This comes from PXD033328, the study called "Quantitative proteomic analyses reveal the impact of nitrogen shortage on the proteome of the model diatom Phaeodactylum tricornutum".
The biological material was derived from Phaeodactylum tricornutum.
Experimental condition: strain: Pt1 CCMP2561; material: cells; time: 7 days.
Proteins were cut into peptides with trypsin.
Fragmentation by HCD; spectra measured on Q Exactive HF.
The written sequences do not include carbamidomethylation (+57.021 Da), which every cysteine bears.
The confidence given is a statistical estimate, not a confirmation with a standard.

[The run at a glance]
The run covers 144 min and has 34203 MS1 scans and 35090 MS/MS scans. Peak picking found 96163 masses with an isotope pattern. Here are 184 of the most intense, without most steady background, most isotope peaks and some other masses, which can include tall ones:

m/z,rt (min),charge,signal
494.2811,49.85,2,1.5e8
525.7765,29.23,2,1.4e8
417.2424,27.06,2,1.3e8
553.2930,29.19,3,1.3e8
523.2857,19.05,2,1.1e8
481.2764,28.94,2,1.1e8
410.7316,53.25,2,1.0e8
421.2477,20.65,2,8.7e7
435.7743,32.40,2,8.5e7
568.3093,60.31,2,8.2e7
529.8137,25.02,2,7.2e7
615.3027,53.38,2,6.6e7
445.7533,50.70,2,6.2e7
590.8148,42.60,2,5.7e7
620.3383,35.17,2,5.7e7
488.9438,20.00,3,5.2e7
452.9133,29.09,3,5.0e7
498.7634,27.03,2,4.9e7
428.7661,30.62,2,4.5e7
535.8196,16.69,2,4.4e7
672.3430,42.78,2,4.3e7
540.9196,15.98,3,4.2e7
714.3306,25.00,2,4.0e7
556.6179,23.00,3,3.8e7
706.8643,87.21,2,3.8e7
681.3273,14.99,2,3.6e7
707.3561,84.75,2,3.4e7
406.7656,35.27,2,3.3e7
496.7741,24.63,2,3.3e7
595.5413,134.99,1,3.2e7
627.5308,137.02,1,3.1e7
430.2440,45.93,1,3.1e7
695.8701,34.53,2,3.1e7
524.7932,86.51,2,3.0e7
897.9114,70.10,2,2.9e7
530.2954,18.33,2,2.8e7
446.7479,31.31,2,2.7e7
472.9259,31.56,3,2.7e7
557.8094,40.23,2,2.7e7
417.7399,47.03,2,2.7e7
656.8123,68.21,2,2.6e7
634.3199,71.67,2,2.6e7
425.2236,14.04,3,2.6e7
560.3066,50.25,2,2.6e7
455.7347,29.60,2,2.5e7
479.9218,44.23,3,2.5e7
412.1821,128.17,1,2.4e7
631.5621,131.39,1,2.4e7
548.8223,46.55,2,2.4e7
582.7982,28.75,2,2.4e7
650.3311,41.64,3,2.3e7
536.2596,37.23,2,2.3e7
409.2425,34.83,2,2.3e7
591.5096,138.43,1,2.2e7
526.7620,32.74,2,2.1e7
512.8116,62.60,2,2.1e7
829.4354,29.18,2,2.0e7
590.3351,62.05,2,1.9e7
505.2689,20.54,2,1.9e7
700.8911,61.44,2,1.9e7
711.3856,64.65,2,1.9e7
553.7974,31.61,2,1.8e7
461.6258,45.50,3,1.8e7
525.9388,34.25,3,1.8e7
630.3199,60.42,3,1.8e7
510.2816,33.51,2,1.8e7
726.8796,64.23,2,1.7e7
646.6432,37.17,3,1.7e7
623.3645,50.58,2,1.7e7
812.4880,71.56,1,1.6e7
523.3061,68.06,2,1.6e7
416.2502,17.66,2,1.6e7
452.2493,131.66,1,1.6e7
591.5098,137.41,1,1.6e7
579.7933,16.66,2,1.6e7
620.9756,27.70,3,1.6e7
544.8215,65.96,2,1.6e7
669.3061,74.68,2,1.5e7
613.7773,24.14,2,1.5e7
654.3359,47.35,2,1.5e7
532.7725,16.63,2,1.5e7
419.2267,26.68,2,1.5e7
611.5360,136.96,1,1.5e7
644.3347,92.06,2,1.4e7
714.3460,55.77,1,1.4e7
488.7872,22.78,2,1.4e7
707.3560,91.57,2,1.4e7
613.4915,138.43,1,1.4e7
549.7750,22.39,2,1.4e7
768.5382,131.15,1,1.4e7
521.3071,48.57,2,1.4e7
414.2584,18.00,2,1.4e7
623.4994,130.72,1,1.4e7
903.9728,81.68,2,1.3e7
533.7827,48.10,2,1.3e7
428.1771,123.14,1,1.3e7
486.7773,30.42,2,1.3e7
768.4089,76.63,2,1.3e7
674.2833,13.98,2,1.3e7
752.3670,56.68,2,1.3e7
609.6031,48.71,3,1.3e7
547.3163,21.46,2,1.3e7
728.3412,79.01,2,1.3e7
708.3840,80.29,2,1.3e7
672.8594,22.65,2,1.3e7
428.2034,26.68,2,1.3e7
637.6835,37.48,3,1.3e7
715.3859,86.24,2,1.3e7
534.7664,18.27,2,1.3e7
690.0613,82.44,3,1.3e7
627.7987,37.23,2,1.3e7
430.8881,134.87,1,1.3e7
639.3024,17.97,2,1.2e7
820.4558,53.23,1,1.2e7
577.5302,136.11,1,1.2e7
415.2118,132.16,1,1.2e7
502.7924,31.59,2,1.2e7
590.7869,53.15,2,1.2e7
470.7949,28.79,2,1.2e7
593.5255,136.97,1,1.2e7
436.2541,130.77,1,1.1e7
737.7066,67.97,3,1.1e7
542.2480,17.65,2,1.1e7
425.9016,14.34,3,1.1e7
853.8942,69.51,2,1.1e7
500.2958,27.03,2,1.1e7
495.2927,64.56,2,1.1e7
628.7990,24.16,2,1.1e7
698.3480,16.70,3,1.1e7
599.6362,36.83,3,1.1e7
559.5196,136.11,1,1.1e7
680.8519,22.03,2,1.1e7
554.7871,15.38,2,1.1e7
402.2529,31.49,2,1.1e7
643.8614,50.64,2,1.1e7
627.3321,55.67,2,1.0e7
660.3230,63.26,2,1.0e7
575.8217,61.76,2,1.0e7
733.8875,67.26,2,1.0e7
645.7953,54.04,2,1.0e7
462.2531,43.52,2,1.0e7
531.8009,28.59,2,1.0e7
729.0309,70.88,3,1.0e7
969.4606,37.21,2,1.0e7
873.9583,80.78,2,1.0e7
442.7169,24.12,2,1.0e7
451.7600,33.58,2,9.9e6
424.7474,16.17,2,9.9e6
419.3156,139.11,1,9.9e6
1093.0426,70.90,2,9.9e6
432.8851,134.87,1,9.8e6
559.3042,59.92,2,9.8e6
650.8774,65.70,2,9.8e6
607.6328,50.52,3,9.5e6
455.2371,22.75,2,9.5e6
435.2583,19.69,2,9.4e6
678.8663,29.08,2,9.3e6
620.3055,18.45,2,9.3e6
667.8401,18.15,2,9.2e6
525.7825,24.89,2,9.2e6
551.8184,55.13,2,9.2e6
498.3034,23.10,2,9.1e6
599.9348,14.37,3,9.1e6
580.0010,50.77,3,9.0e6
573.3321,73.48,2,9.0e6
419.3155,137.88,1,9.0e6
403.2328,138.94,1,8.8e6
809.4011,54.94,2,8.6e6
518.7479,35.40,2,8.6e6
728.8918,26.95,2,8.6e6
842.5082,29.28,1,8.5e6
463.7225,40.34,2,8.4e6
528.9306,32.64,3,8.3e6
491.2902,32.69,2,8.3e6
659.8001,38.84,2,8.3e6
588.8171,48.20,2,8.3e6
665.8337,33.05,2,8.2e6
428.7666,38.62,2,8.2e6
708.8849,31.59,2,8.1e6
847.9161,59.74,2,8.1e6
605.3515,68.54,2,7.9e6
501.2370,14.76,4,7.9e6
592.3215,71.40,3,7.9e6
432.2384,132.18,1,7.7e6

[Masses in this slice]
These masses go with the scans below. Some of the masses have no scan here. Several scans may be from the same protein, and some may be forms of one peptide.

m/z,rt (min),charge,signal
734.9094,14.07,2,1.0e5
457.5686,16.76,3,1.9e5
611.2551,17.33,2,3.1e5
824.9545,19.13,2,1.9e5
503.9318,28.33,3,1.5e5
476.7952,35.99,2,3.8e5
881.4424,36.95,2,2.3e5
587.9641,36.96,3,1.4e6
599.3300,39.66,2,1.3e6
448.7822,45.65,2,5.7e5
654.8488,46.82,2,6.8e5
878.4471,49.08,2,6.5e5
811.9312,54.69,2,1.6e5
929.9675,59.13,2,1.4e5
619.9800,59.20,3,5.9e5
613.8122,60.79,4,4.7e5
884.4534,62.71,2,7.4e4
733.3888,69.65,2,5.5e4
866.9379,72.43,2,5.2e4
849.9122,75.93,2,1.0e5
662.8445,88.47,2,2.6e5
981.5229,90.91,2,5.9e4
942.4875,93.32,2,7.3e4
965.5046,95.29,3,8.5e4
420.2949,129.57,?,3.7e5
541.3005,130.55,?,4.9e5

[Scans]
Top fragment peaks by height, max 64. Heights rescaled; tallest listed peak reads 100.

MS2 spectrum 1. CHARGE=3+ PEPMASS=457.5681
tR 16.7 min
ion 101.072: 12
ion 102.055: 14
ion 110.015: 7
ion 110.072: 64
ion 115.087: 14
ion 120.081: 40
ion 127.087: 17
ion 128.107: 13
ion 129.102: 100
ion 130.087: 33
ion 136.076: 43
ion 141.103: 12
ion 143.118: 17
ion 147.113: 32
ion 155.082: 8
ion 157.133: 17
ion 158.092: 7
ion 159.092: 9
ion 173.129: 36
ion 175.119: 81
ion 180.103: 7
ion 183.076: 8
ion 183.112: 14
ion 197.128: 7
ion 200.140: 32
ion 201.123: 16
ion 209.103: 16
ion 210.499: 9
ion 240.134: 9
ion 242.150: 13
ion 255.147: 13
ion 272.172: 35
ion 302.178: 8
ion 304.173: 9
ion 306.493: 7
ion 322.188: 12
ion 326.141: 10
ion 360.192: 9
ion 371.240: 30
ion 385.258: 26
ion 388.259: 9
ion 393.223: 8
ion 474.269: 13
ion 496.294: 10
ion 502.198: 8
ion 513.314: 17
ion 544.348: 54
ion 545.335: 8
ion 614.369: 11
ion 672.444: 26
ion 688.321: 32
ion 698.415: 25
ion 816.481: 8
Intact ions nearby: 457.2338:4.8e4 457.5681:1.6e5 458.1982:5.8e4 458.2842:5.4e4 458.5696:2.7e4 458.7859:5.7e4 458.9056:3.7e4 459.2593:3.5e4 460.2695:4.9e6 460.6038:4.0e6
Candidate peptides:
1. ALHASEM[Oxidation]TQLPR at M+1 (99%)
Fragment ions: 175.119 -> y1 +R; 272.172 -> y2 +P; 385.258 -> y3 +L; 513.314 -> y4 +Q; 614.369 -> y5 +T; 322.188 -> b3 +ALH; 393.223 -> b4 +A; 158.092 -> y1-17; 255.147 -> y2-17; 496.294 -> y4-17; 304.173 -> b3-18; 157.133 -> a2; 101.072 -> imm. Q; 102.055 -> imm. E; 110.072 -> imm. H

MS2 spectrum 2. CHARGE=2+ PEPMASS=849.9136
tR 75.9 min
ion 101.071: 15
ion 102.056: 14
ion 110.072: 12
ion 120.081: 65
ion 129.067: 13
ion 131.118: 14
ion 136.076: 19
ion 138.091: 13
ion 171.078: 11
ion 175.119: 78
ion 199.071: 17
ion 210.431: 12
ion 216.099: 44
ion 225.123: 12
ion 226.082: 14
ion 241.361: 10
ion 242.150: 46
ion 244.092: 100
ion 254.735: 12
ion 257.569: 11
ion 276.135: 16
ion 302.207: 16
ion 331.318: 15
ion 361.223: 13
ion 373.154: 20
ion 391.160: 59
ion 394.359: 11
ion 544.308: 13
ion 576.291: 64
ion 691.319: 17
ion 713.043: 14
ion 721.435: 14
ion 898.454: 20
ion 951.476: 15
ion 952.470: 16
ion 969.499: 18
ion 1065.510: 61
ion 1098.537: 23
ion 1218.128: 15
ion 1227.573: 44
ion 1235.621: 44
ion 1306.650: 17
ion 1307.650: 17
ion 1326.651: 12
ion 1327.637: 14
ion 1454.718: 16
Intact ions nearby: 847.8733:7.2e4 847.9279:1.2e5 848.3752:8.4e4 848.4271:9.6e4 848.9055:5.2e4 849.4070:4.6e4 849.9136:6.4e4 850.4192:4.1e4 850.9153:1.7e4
Candidate peptides: no reliable match

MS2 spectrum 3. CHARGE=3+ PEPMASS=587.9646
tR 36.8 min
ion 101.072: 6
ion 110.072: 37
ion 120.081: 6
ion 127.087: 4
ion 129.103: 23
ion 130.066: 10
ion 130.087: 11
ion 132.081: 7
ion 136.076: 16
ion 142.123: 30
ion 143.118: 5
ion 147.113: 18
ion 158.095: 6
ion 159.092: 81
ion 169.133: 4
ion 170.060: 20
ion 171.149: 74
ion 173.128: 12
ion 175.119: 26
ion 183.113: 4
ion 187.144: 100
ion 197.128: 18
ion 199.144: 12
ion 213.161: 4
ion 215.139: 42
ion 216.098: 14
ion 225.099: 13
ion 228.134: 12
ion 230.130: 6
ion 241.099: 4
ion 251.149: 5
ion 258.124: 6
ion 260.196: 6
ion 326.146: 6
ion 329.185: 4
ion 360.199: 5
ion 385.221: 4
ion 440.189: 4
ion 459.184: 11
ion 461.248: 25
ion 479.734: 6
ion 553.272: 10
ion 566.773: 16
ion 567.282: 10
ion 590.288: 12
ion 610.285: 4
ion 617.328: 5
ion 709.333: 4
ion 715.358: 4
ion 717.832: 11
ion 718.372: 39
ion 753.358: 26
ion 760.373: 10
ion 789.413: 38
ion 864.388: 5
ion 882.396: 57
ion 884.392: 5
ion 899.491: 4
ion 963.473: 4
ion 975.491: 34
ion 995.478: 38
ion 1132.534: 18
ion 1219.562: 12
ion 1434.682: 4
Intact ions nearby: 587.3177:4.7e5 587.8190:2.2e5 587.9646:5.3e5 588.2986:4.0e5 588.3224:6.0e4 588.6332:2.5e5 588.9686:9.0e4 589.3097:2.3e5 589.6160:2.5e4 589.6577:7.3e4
Candidate peptides:
1. ITINTSHIEYETANR (99%)
Fragment ions: 175.119 -> y1 +R; 360.199 -> y3 +AN; 461.248 -> y4 +T; 590.288 -> y5 +E; 753.358 -> y6 +Y; 882.396 -> y7 +E; 995.478 -> y8 +I; 1132.534 -> y9 +H; 566.773 -> y9^2; 1219.562 -> y10 +S; 610.285 -> y10^2; 1434.682 -> y12 +NT; 717.832 -> y12^2; 215.139 -> b2 +IT; 158.095 -> y1-17; 864.388 -> y7-18; 709.333 -> y12-17^2; 197.128 -> b2-18; 187.144 -> a2; 216.098 -> internal NT; 225.099 -> internal SH; 228.134 -> internal IN; 251.149 -> internal HI; 326.146 -> internal TSH; 329.185 -> internal TIN; 440.189 -> internal NTSH; 110.072 -> imm. H; 136.076 -> imm. Y

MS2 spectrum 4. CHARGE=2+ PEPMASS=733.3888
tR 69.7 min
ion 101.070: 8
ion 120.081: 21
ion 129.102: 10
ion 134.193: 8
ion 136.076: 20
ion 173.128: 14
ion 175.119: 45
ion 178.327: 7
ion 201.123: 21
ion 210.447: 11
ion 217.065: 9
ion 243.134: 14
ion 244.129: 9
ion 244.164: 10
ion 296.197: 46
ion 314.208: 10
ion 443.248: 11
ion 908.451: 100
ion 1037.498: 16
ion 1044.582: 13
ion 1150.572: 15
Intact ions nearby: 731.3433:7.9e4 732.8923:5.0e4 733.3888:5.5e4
Candidate peptides:
1. ISIIEPAFTTTDR at M+2 (85%)
Fragment ions: 175.119 -> y1 +R; 908.451 -> y8; 1037.498 -> y9 +E; 1150.572 -> y10 +I; 201.123 -> b2 +IS; 314.208 -> b3 +I; 296.197 -> b3-18; 173.128 -> a2; 243.134 -> internal IE; 443.248 -> internal SIIE; 120.081 -> imm. F

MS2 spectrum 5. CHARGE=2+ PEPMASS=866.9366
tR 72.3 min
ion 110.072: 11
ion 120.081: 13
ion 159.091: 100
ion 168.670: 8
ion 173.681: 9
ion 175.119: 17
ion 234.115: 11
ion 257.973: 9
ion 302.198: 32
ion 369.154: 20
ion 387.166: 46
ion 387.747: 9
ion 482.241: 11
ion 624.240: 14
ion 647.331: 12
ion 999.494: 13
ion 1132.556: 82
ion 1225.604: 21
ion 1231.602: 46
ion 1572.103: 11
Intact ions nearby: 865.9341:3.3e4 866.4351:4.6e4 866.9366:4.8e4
Candidate peptides:
1. EAWLVGGASNVGCAALR at M+2 (90%)
Fragment ions: 175.119 -> y1 +R; 647.331 -> y6; 1132.556 -> y12; 387.166 -> b3 +EAW; 369.154 -> b3-18; 482.241 -> b4-18; 159.091 -> imm. W

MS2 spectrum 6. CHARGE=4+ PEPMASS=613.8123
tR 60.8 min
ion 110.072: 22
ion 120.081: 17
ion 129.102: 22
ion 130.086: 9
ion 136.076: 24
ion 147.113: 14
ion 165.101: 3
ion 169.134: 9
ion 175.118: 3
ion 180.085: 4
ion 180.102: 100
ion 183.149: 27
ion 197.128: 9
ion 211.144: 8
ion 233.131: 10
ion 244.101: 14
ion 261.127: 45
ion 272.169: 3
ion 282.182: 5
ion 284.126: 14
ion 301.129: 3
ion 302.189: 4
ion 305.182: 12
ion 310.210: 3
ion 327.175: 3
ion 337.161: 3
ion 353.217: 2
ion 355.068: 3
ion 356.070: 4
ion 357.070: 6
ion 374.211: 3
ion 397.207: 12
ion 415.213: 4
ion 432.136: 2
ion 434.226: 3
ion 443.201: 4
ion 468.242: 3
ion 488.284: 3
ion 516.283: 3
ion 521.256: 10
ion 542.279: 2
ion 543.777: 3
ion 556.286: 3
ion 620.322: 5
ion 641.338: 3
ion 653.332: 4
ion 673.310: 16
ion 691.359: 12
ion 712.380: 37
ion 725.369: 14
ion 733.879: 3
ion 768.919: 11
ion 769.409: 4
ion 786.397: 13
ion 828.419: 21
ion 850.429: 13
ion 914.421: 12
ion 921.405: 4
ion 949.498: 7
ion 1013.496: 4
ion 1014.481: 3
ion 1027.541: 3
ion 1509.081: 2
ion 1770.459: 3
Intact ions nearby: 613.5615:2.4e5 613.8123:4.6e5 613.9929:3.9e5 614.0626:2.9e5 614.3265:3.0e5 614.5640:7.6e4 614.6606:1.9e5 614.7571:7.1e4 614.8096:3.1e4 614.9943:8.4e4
Candidate peptides:
1. LKDNSDLPIAAYHVSGEYAM[Oxidation]IK at M+1 (90%)
Fragment ions: 147.113 -> y1 +K; 641.338 -> y5; 914.421 -> y8 +SGE; 1013.496 -> y9 +V; 673.310 -> b6; 337.161 -> b6^2; 786.397 -> b7 +L; 769.409 -> b14^2; 542.279 -> b15^3 +S; 129.102 -> y1-18; 130.086 -> y1-17; 850.429 -> y8-64; 949.498 -> y9-64; 1014.481 -> b19-17^2; 110.072 -> imm. H; 136.076 -> imm. Y

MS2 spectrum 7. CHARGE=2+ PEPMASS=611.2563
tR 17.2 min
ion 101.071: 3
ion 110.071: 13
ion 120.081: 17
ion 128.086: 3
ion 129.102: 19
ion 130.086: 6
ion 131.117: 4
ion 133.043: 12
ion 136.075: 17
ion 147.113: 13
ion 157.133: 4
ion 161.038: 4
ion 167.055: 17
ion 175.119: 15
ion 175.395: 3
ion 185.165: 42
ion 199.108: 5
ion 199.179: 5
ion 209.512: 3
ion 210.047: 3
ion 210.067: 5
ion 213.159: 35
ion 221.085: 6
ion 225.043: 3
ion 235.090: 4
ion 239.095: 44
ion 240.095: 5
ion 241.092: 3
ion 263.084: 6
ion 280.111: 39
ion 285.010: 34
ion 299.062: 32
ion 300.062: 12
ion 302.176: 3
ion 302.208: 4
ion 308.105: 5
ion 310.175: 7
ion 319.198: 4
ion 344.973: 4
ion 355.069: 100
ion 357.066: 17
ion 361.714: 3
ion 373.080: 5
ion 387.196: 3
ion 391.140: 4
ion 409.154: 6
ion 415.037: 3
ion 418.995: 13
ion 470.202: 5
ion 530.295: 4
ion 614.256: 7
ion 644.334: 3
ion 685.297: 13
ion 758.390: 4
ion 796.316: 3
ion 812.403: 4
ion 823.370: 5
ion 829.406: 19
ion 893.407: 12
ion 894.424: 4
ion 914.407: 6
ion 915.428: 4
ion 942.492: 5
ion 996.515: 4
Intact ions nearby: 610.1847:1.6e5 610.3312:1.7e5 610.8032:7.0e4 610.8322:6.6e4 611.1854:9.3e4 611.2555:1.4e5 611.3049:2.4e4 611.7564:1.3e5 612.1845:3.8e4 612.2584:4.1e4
Candidate peptides:
1. CFTQAGSCYK (99%)
Fragment ions: 147.113 -> y1 +K; 310.175 -> y2 +Y; 470.202 -> y3 +C; 614.256 -> y5 +GS; 685.297 -> y6 +A; 914.407 -> y8 +TQ; 308.105 -> b2 +CF; 409.154 -> b3 +T; 129.102 -> y1-18; 130.086 -> y1-17; 796.316 -> y7-17; 391.140 -> b3-18; 133.043 -> a1; 280.111 -> a2; 101.071 -> imm. Q; 120.081 -> imm. F; 136.075 -> imm. Y

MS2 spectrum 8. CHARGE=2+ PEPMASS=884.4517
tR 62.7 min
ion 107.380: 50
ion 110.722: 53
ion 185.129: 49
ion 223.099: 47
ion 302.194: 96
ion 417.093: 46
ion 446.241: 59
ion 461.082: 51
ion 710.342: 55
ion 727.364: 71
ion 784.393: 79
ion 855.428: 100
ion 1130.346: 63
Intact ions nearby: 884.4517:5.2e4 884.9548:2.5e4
Candidate peptides:
1. ALAEWTIQAGPPSPSSR (90%)
Fragment ions: 446.241 -> y4; 727.364 -> y7 +PPS; 784.393 -> y8 +G; 855.428 -> y9 +A; 185.129 -> b2 +AL; 710.342 -> y7-17

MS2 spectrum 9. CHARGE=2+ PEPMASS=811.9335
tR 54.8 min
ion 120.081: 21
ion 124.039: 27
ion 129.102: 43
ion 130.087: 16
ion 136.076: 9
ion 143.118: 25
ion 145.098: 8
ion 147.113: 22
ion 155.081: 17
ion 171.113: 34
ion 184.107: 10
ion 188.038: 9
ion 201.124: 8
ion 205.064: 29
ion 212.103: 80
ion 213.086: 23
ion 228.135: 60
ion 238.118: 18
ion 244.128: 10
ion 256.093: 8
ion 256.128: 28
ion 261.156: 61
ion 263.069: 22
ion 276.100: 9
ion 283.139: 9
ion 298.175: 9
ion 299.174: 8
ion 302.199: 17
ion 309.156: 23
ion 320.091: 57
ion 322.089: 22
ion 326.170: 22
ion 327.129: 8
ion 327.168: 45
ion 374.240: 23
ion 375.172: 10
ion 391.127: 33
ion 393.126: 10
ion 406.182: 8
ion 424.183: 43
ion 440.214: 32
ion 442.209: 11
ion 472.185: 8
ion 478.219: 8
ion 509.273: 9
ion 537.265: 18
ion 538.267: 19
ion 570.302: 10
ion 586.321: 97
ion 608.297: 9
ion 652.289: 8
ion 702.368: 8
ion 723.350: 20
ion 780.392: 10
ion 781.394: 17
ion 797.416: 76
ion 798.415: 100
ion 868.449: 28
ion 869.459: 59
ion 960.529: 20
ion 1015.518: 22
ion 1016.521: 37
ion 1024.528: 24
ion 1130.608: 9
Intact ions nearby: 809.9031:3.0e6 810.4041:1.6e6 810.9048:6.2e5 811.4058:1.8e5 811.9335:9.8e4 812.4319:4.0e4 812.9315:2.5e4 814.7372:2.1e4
Candidate peptides:
1. TAPGTAVTSLGSTLAM[Oxidation]K at M+1 (40%)
Fragment ions: 147.113 -> y1 +K; 1024.528 -> y10; 327.168 -> b4; 129.102 -> y1-18; 130.087 -> y1-17; 960.529 -> y10-64; 155.081 -> b2-18; 309.156 -> b4-18; 145.098 -> a2

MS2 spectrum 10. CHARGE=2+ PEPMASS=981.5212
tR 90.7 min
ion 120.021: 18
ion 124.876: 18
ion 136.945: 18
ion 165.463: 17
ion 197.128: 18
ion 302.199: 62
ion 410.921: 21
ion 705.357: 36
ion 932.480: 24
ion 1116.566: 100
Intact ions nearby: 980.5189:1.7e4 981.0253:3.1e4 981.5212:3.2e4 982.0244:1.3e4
Candidate peptides:
1. LSTTQLSLPSGAVSDWGIK at M+2 (50%)
2. LSTTQ[Deamidated]LSLPSGAVSDWGIK at M+1 (5%)
A deamidated peptide is hard to tell from a heavier isotope of the unmodified one.
Fragment ions for the leading candidate: 705.357 -> y6; 932.480 -> y9 +GAV; 1116.566 -> y11 +PS

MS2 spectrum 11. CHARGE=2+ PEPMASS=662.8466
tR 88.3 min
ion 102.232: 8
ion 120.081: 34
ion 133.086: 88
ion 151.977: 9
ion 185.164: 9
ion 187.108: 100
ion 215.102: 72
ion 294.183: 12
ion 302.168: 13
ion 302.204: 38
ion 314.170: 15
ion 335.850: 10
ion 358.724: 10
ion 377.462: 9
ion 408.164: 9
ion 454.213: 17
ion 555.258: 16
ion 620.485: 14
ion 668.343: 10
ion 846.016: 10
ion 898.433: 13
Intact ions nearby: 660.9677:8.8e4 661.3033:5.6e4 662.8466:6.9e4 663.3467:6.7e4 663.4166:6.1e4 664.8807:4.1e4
Candidate peptides:
1. DVVLETLTCFK (99%)
Fragment ions: 294.183 -> y2 +FK; 454.213 -> y3 +C; 555.258 -> y4 +T; 668.343 -> y5 +L; 898.433 -> y7 +ET; 215.102 -> b2 +DV; 314.170 -> b3 +V; 187.108 -> a2; 120.081 -> imm. F

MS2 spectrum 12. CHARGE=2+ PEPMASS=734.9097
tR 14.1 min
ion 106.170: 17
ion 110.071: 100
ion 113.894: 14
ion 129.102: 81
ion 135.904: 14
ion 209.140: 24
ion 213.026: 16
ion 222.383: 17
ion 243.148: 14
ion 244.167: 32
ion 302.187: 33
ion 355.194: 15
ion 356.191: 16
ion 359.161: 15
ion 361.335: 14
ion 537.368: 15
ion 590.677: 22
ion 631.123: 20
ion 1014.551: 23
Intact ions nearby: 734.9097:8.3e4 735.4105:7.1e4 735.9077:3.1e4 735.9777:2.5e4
Candidate peptides:
1. VGQAVETVGQAGKPK (60%)
Fragment ions: 244.167 -> y2 +PK; 1014.551 -> y10; 356.191 -> b4; 129.102 -> a2

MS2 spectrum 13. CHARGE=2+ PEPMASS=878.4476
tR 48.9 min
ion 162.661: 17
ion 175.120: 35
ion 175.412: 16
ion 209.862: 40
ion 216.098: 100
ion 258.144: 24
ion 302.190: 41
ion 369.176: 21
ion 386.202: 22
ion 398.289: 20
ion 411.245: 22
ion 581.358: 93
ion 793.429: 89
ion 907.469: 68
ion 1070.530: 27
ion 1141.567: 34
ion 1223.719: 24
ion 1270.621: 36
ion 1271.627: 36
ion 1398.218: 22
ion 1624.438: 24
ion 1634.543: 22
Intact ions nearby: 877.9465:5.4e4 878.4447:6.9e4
Candidate peptides:
1. TNLGVEAYNPDGIVHR at M+1 (99%)
Fragment ions: 175.120 -> y1 +R; 411.245 -> y3 +VH; 581.358 -> y5 +GI; 793.429 -> y7 +PD; 907.469 -> y8 +N; 1070.530 -> y9 +Y; 1141.567 -> y10 +A; 1270.621 -> y11 +E; 216.098 -> b2 +TN; 386.202 -> b4 +LG; 369.176 -> b4-17; 1271.627 -> y11 M+1

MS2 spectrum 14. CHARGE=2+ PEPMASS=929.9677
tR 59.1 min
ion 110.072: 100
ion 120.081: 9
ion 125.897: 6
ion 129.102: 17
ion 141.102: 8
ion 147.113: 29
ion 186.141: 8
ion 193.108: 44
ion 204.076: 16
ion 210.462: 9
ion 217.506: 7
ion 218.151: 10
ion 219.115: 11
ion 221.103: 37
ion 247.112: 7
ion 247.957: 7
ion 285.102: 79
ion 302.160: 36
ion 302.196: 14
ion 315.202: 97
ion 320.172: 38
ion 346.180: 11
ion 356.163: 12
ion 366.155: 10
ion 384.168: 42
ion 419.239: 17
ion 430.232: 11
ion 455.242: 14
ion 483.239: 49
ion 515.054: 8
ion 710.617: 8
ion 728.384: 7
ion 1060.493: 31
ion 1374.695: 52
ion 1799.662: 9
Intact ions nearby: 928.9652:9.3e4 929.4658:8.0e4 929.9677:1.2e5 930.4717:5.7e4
Candidate peptides:
1. HM[Oxidation]VVPSGNLETFVDPAK at M+2 (90%)
Fragment ions: 147.113 -> y1 +K; 218.151 -> y2 +A; 315.202 -> y3 +P; 430.232 -> y4 +D; 1374.695 -> y13; 285.102 -> b2 +HM[Oxidation]; 384.168 -> b3 +V; 483.239 -> b4 +V; 129.102 -> y1-18; 728.384 -> y14-18^2; 221.103 -> b2-64; 320.172 -> b3-64; 366.155 -> b3-18; 419.239 -> b4-64; 455.242 -> a4; 219.115 -> internal M[Oxidation]V-28; 247.112 -> internal M[Oxidation]V; 346.180 -> internal M[Oxidation]VV; 110.072 -> imm. H; 120.081 -> imm. F

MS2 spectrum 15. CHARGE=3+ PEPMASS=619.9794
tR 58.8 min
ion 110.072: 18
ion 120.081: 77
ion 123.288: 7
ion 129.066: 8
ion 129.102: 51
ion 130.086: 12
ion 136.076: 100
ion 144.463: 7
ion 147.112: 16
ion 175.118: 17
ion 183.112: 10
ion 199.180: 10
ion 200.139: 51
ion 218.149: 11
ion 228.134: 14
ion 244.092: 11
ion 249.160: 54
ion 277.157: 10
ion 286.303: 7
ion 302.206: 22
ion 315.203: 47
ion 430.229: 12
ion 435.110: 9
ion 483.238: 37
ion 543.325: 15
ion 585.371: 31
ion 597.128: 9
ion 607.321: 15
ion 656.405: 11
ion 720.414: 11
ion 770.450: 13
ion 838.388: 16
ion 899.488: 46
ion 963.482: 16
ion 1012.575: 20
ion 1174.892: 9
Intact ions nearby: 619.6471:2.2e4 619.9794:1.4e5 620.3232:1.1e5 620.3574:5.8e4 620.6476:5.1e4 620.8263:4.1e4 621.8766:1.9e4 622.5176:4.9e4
Candidate peptides:
1. HM[Oxidation]VVPSGNLETFVDPAK at M+1 (90%)
Fragment ions: 147.112 -> y1 +K; 218.149 -> y2 +A; 315.203 -> y3 +P; 430.229 -> y4 +D; 483.238 -> b4; 838.388 -> b8; 129.102 -> y1-18; 130.086 -> y1-17; 200.139 -> y2-18; 110.072 -> imm. H; 120.081 -> imm. F

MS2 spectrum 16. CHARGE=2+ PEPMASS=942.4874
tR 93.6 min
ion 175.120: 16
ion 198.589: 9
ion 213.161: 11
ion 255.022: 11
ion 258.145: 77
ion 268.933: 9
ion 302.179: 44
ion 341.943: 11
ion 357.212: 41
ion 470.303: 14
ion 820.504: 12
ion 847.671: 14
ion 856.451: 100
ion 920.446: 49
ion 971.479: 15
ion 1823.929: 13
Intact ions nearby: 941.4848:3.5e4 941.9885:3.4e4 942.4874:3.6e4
Candidate peptides:
1. SGLVLYTLDPM[Oxidation]LATTDR at M+2 (90%)
Fragment ions: 175.120 -> y1 +R; 920.446 -> y8; 258.145 -> b3 +SGL; 357.212 -> b4 +V; 470.303 -> b5 +L; 856.451 -> y8-64; 971.479 -> y9-64; 213.161 -> internal LV

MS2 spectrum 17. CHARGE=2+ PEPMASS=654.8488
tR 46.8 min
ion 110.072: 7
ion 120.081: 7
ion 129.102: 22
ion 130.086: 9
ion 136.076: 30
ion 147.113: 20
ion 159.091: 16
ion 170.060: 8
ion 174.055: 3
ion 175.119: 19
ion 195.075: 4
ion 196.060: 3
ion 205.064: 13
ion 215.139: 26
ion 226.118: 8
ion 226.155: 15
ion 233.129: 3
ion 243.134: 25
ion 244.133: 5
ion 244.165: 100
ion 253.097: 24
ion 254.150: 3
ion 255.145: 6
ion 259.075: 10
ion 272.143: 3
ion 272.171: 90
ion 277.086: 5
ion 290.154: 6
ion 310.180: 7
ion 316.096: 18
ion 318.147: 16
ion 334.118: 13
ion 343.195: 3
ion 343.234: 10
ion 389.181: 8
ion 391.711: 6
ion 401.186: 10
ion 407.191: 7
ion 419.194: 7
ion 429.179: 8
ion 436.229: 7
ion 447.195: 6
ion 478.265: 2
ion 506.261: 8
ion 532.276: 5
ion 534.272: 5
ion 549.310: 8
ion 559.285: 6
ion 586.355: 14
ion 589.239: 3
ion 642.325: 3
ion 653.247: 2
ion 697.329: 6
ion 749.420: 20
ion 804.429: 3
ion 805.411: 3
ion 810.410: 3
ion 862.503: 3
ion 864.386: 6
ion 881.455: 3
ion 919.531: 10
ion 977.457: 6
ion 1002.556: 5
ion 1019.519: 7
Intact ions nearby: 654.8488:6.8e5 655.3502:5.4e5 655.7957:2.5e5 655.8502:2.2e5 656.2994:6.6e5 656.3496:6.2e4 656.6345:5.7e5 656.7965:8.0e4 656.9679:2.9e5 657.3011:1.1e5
Candidate peptides:
1. IEM[Oxidation]GLYGSVVPK (99%)
Fragment ions: 147.113 -> y1 +K; 244.165 -> y2 +P; 343.234 -> y3 +V; 586.355 -> y6 +GSV; 749.420 -> y7 +Y; 862.503 -> y8 +L; 919.531 -> y9 +G; 243.134 -> b2 +IE; 447.195 -> b4 +M[Oxidation]G; 129.102 -> y1-18; 130.086 -> y1-17; 226.155 -> y2-18; 1002.556 -> y10-64; 429.179 -> b4-18; 215.139 -> a2; 419.194 -> a4; 318.147 -> internal M[Oxidation]GL; 343.195 -> internal GSVV; 407.191 -> internal YGSV; 136.076 -> imm. Y

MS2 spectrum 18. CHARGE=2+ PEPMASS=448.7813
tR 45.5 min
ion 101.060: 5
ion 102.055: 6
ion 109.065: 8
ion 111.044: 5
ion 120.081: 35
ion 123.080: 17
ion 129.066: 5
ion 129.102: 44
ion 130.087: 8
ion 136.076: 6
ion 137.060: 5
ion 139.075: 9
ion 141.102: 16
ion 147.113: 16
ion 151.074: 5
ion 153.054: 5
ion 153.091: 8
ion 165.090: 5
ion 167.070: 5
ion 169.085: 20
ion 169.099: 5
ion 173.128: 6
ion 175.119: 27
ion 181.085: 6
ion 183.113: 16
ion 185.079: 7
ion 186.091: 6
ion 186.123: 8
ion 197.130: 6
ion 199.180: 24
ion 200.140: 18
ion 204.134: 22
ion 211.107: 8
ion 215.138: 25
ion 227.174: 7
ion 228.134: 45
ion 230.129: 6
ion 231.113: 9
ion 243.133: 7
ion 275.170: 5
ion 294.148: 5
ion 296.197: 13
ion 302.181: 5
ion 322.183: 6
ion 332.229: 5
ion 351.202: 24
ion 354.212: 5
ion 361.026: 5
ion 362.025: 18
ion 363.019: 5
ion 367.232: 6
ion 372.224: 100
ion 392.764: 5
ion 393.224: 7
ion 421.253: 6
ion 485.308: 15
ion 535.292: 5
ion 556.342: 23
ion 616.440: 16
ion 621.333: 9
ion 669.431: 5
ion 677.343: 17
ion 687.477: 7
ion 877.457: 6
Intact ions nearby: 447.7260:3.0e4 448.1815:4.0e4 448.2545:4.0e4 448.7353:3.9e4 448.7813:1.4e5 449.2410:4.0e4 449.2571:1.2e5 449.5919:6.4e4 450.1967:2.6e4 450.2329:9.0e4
Candidate peptides:
1. LNIALPAGK (99%)
Fragment ions: 147.113 -> y1 +K; 204.134 -> y2 +G; 275.170 -> y3 +A; 372.224 -> y4 +P; 485.308 -> y5 +L; 556.342 -> y6 +A; 669.431 -> y7 +I; 228.134 -> b2 +LN; 129.102 -> y1-18; 130.087 -> y1-17; 186.123 -> y2-18; 354.212 -> y4-18; 211.107 -> b2-17; 200.140 -> a2

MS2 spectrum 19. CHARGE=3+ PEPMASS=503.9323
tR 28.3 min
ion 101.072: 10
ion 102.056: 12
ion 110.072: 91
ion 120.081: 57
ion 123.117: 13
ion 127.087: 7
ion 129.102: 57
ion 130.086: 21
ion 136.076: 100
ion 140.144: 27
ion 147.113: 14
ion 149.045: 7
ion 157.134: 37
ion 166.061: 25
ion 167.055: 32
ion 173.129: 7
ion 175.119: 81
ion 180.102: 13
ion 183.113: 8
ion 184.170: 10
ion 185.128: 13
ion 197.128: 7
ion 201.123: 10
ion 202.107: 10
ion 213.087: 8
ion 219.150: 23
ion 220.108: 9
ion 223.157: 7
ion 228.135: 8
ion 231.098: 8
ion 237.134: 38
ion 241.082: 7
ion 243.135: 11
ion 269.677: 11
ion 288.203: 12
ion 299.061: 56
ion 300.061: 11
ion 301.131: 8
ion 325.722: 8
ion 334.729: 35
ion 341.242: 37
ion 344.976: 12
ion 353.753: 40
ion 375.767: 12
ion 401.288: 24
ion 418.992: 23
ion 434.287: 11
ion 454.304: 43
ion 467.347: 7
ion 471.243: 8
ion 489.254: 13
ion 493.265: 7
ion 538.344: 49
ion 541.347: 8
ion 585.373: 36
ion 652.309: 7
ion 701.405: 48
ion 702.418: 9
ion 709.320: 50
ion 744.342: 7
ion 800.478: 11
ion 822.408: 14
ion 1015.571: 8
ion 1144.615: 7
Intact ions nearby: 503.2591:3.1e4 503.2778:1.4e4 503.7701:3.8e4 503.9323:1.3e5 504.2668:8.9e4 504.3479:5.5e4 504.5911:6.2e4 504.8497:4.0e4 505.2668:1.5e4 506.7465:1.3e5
Candidate peptides:
1. VHEESQVYHLIR (99%)
Fragment ions: 175.119 -> y1 +R; 288.203 -> y2 +I; 401.288 -> y3 +L; 538.344 -> y4 +H; 269.677 -> y4^2; 701.405 -> y5 +Y; 800.478 -> y6 +V; 1015.571 -> y8 +SQ; 1144.615 -> y9 +E; 237.134 -> b2 +VH; 101.072 -> imm. Q; 102.056 -> imm. E; 110.072 -> imm. H; 136.076 -> imm. Y

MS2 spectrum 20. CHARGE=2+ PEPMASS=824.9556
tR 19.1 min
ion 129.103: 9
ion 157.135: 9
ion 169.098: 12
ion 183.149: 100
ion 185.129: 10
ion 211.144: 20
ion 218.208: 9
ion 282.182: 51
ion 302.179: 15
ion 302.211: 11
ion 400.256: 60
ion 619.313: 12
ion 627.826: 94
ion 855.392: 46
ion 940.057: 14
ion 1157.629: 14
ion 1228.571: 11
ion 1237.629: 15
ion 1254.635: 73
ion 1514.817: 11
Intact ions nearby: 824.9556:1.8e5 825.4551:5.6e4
Candidate peptides:
1. LAPLPASENNNKPGVK (90%)
Fragment ions: 400.256 -> y4; 1254.635 -> y12; 627.826 -> y12^2; 185.129 -> b2 +LA; 282.182 -> b3 +P; 129.103 -> y1-18; 1237.629 -> y12-17; 619.313 -> y12-17^2; 157.135 -> a2; 169.098 -> internal AP; 183.149 -> internal PL-28; 211.144 -> internal PL

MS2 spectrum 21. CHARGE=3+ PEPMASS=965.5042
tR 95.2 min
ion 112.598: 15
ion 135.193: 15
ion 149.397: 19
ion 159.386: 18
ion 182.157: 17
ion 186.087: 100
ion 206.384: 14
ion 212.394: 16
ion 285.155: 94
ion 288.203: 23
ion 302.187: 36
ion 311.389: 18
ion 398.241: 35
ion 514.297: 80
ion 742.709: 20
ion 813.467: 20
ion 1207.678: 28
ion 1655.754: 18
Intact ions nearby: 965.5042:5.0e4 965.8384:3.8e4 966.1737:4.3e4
Candidate peptides:
1. ANVLVSQEAGNDVNYISLGHSVIPELR (90%)
Fragment ions: 288.203 -> y2 +LR; 514.297 -> y4 +PE; 1207.678 -> y11; 186.087 -> b2 +AN; 285.155 -> b3 +V; 398.241 -> b4 +L

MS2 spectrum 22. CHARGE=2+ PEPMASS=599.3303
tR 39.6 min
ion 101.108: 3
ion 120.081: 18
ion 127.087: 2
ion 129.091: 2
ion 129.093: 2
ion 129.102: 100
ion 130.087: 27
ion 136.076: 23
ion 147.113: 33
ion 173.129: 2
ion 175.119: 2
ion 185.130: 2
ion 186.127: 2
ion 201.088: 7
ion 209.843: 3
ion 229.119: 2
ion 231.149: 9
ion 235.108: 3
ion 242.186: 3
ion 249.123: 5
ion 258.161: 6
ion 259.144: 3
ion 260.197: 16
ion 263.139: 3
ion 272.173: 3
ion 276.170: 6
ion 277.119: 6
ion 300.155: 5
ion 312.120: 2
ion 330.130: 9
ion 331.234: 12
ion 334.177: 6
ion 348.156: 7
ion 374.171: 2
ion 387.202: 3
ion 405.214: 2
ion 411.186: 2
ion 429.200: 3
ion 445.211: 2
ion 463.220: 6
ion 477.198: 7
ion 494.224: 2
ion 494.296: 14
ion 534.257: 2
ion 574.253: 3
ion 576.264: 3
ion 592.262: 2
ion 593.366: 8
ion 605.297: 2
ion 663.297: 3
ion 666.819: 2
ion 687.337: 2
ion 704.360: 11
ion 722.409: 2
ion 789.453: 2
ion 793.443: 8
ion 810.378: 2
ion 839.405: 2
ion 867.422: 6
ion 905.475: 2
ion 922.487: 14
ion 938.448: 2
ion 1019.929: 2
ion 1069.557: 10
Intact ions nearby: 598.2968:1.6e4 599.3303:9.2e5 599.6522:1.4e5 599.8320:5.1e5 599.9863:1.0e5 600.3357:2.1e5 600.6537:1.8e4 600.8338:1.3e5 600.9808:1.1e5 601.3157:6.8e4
Candidate peptides:
1. KFEAEVYALK (99%)
Fragment ions: 147.113 -> y1 +K; 260.197 -> y2 +L; 331.234 -> y3 +A; 494.296 -> y4 +Y; 593.366 -> y5 +V; 722.409 -> y6 +E; 793.443 -> y7 +A; 922.487 -> y8 +E; 1069.557 -> y9 +F; 276.170 -> b2 +KF; 405.214 -> b3 +E; 605.297 -> b5 +AE; 704.360 -> b6 +V; 867.422 -> b7 +Y; 129.102 -> y1-18; 130.087 -> y1-17; 242.186 -> y2-18; 258.161 -> b2-18; 259.144 -> b2-17; 387.202 -> b3-18; 687.337 -> b6-17; 101.108 -> a1; 185.130 -> internal AL; 201.088 -> internal EA; 229.119 -> internal EV; 235.108 -> internal YA; 249.123 -> internal FE-28; 263.139 -> internal VY; 277.119 -> internal FE; 300.155 -> internal AEV; 312.120 -> internal EAE-18; 330.130 -> internal EAE; 334.177 -> internal VYA; 348.156 -> internal FEA; 429.200 -> internal EAEV; 463.220 -> internal AEVY; 477.198 -> internal FEAE; 120.081 -> imm. F; 136.076 -> imm. Y

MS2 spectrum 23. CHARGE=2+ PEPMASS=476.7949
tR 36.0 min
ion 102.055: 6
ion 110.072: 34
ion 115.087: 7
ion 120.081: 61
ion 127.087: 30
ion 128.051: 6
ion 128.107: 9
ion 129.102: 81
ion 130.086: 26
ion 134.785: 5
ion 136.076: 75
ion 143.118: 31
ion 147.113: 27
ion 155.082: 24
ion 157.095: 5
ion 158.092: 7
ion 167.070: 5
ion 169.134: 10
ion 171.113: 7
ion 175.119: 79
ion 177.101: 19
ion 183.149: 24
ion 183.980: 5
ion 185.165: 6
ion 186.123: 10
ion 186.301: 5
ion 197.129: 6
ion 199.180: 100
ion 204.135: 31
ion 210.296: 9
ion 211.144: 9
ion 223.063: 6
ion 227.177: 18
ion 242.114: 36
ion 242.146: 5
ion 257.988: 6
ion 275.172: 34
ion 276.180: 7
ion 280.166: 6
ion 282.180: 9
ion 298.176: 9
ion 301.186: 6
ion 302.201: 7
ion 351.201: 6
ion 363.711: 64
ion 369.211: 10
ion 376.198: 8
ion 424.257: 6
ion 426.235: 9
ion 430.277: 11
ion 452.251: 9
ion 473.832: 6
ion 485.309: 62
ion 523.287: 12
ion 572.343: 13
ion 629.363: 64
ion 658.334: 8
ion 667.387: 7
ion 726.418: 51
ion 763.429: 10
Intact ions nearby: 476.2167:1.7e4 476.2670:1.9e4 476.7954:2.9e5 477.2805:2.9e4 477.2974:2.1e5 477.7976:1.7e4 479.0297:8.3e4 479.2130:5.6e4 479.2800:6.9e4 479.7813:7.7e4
Candidate peptides:
1. ILPGSPLAGK (99%)
Fragment ions: 147.113 -> y1 +K; 204.135 -> y2 +G; 275.172 -> y3 +A; 485.309 -> y5 +PL; 572.343 -> y6 +S; 629.363 -> y7 +G; 726.418 -> y8 +P; 363.711 -> y8^2; 227.177 -> b2 +IL; 129.102 -> y1-18; 130.086 -> y1-17; 186.123 -> y2-18; 199.180 -> a2; 242.114 -> internal PGS; 280.166 -> internal SPL-18; 282.180 -> internal PLA; 298.176 -> internal SPL; 369.211 -> internal SPLA; 452.251 -> internal PGSPL; 523.287 -> internal PGSPLA

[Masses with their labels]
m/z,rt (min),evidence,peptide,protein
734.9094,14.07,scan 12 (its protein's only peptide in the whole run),VGQAVETVGQAGKPK (uncertain),"RPN1, if the peptide is right (rests on one peptide)"
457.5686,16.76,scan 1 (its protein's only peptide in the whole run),ALHASEM[Oxidation]TQLPR at M+1,Uncharacterized protein (A0A8J9TGN2) (rests on one peptide)
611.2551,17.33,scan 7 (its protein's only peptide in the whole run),CFTQAGSCYK,SNAP (rests on one peptide)
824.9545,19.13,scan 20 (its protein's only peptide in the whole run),LAPLPASENNNKPGVK,Uncharacterized protein (B5Y576) (rests on one peptide)
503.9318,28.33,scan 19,VHEESQVYHLIR,Uncharacterized protein (A0A8J9THA9)
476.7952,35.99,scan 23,ILPGSPLAGK,Uncharacterized protein (A0A8J9THA9)
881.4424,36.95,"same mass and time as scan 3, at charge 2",ITINTSHIEYETANR,TufA
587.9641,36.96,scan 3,ITINTSHIEYETANR,TufA
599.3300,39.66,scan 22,KFEAEVYALK,TufA
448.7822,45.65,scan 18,LNIALPAGK,Uncharacterized protein (A0A8J9THA9)
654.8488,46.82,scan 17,IEM[Oxidation]GLYGSVVPK,Peptidyl-prolyl cis-trans isomerase (B7FUK7)
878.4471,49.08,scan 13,TNLGVEAYNPDGIVHR at M+1,Delta-aminolevulinic acid dehydratase (B7FSN7)
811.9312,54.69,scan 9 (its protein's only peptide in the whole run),TAPGTAVTSLGSTLAM[Oxidation]K at M+1 (only a guess),"Uncharacterized protein (A0A8J9XB71), if the peptide is right (rests on one peptide)"
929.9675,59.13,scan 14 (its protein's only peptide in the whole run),HM[Oxidation]VVPSGNLETFVDPAK at M+2,Uncharacterized protein (A0A8J9X341) (rests on one peptide)
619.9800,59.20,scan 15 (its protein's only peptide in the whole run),HM[Oxidation]VVPSGNLETFVDPAK at M+1,Uncharacterized protein (A0A8J9X341) (rests on one peptide)
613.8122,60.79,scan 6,LKDNSDLPIAAYHVSGEYAM[Oxidation]IK at M+1,Delta-aminolevulinic acid dehydratase (B7FSN7)
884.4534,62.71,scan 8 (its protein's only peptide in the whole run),ALAEWTIQAGPPSPSSR,Uncharacterized protein (A0A8J9TGN2) (rests on one peptide)
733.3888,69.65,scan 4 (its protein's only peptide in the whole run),ISIIEPAFTTTDR at M+2,Uncharacterized protein (A0A8J9XB71) (rests on one peptide)
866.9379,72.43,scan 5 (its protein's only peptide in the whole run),EAWLVGGASNVGCAALR at M+2,Uncharacterized protein (A0A8J9XB71) (rests on one peptide)
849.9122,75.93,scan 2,unassigned,-
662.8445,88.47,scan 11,DVVLETLTCFK,Delta-aminolevulinic acid dehydratase (B7FSN7)
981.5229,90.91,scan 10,LSTTQLSLPSGAVSDWGIK at M+2 (uncertain),"Uncharacterized protein (A0A8J9THA9), if the peptide is right"
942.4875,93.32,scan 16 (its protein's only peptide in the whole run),SGLVLYTLDPM[Oxidation]LATTDR at M+2,Uncharacterized protein (A0A8J9X341) (rests on one peptide)
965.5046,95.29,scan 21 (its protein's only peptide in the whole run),ANVLVSQEAGNDVNYISLGHSVIPELR,Uncharacterized protein (A0A8J9X341) (rests on one peptide)
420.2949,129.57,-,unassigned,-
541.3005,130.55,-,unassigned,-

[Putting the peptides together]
- Scans 1 and 8: 2 peptides of Uncharacterized protein (PTTT1_LOCUS54102, A0A8J9TGN2). These scans cover residues 592-603 and 686-702 of its 911 residues.
- Scans 3 and 22: 2 peptides of Elongation factor Tu, chloroplastic (TufA, B7GA11). These scans cover residues 91-105 and 336-345 of its 426 residues.
- Scans 4 and 5: 2 peptides of Uncharacterized protein (PTTT1_LOCUS43956, A0A8J9XB71). These scans cover residues 37-49 and 343-359 of its 500 residues. Scan 9 may belong here too.
- Scans 6, 11 and 13: 3 peptides of Delta-aminolevulinic acid dehydratase (PHATRDRAFT_50723, B7FSN7). These scans cover residues 161-176, 335-356 and 368-378 of its 403 residues.
- Scans 14, 15, 16 and 21: 3 peptides of Uncharacterized protein (PTTT1_LOCUS13864, A0A8J9X341). These scans cover residues 10-26, 42-68 and 107-123 of its 181 residues.
- Scans 18, 19 and 23: 3 peptides of Uncharacterized protein (PTTT1_LOCUS55612, A0A8J9THA9). These scans cover residues 277-286, 451-459 and 571-582 of its 660 residues. Scan 10 may belong here too.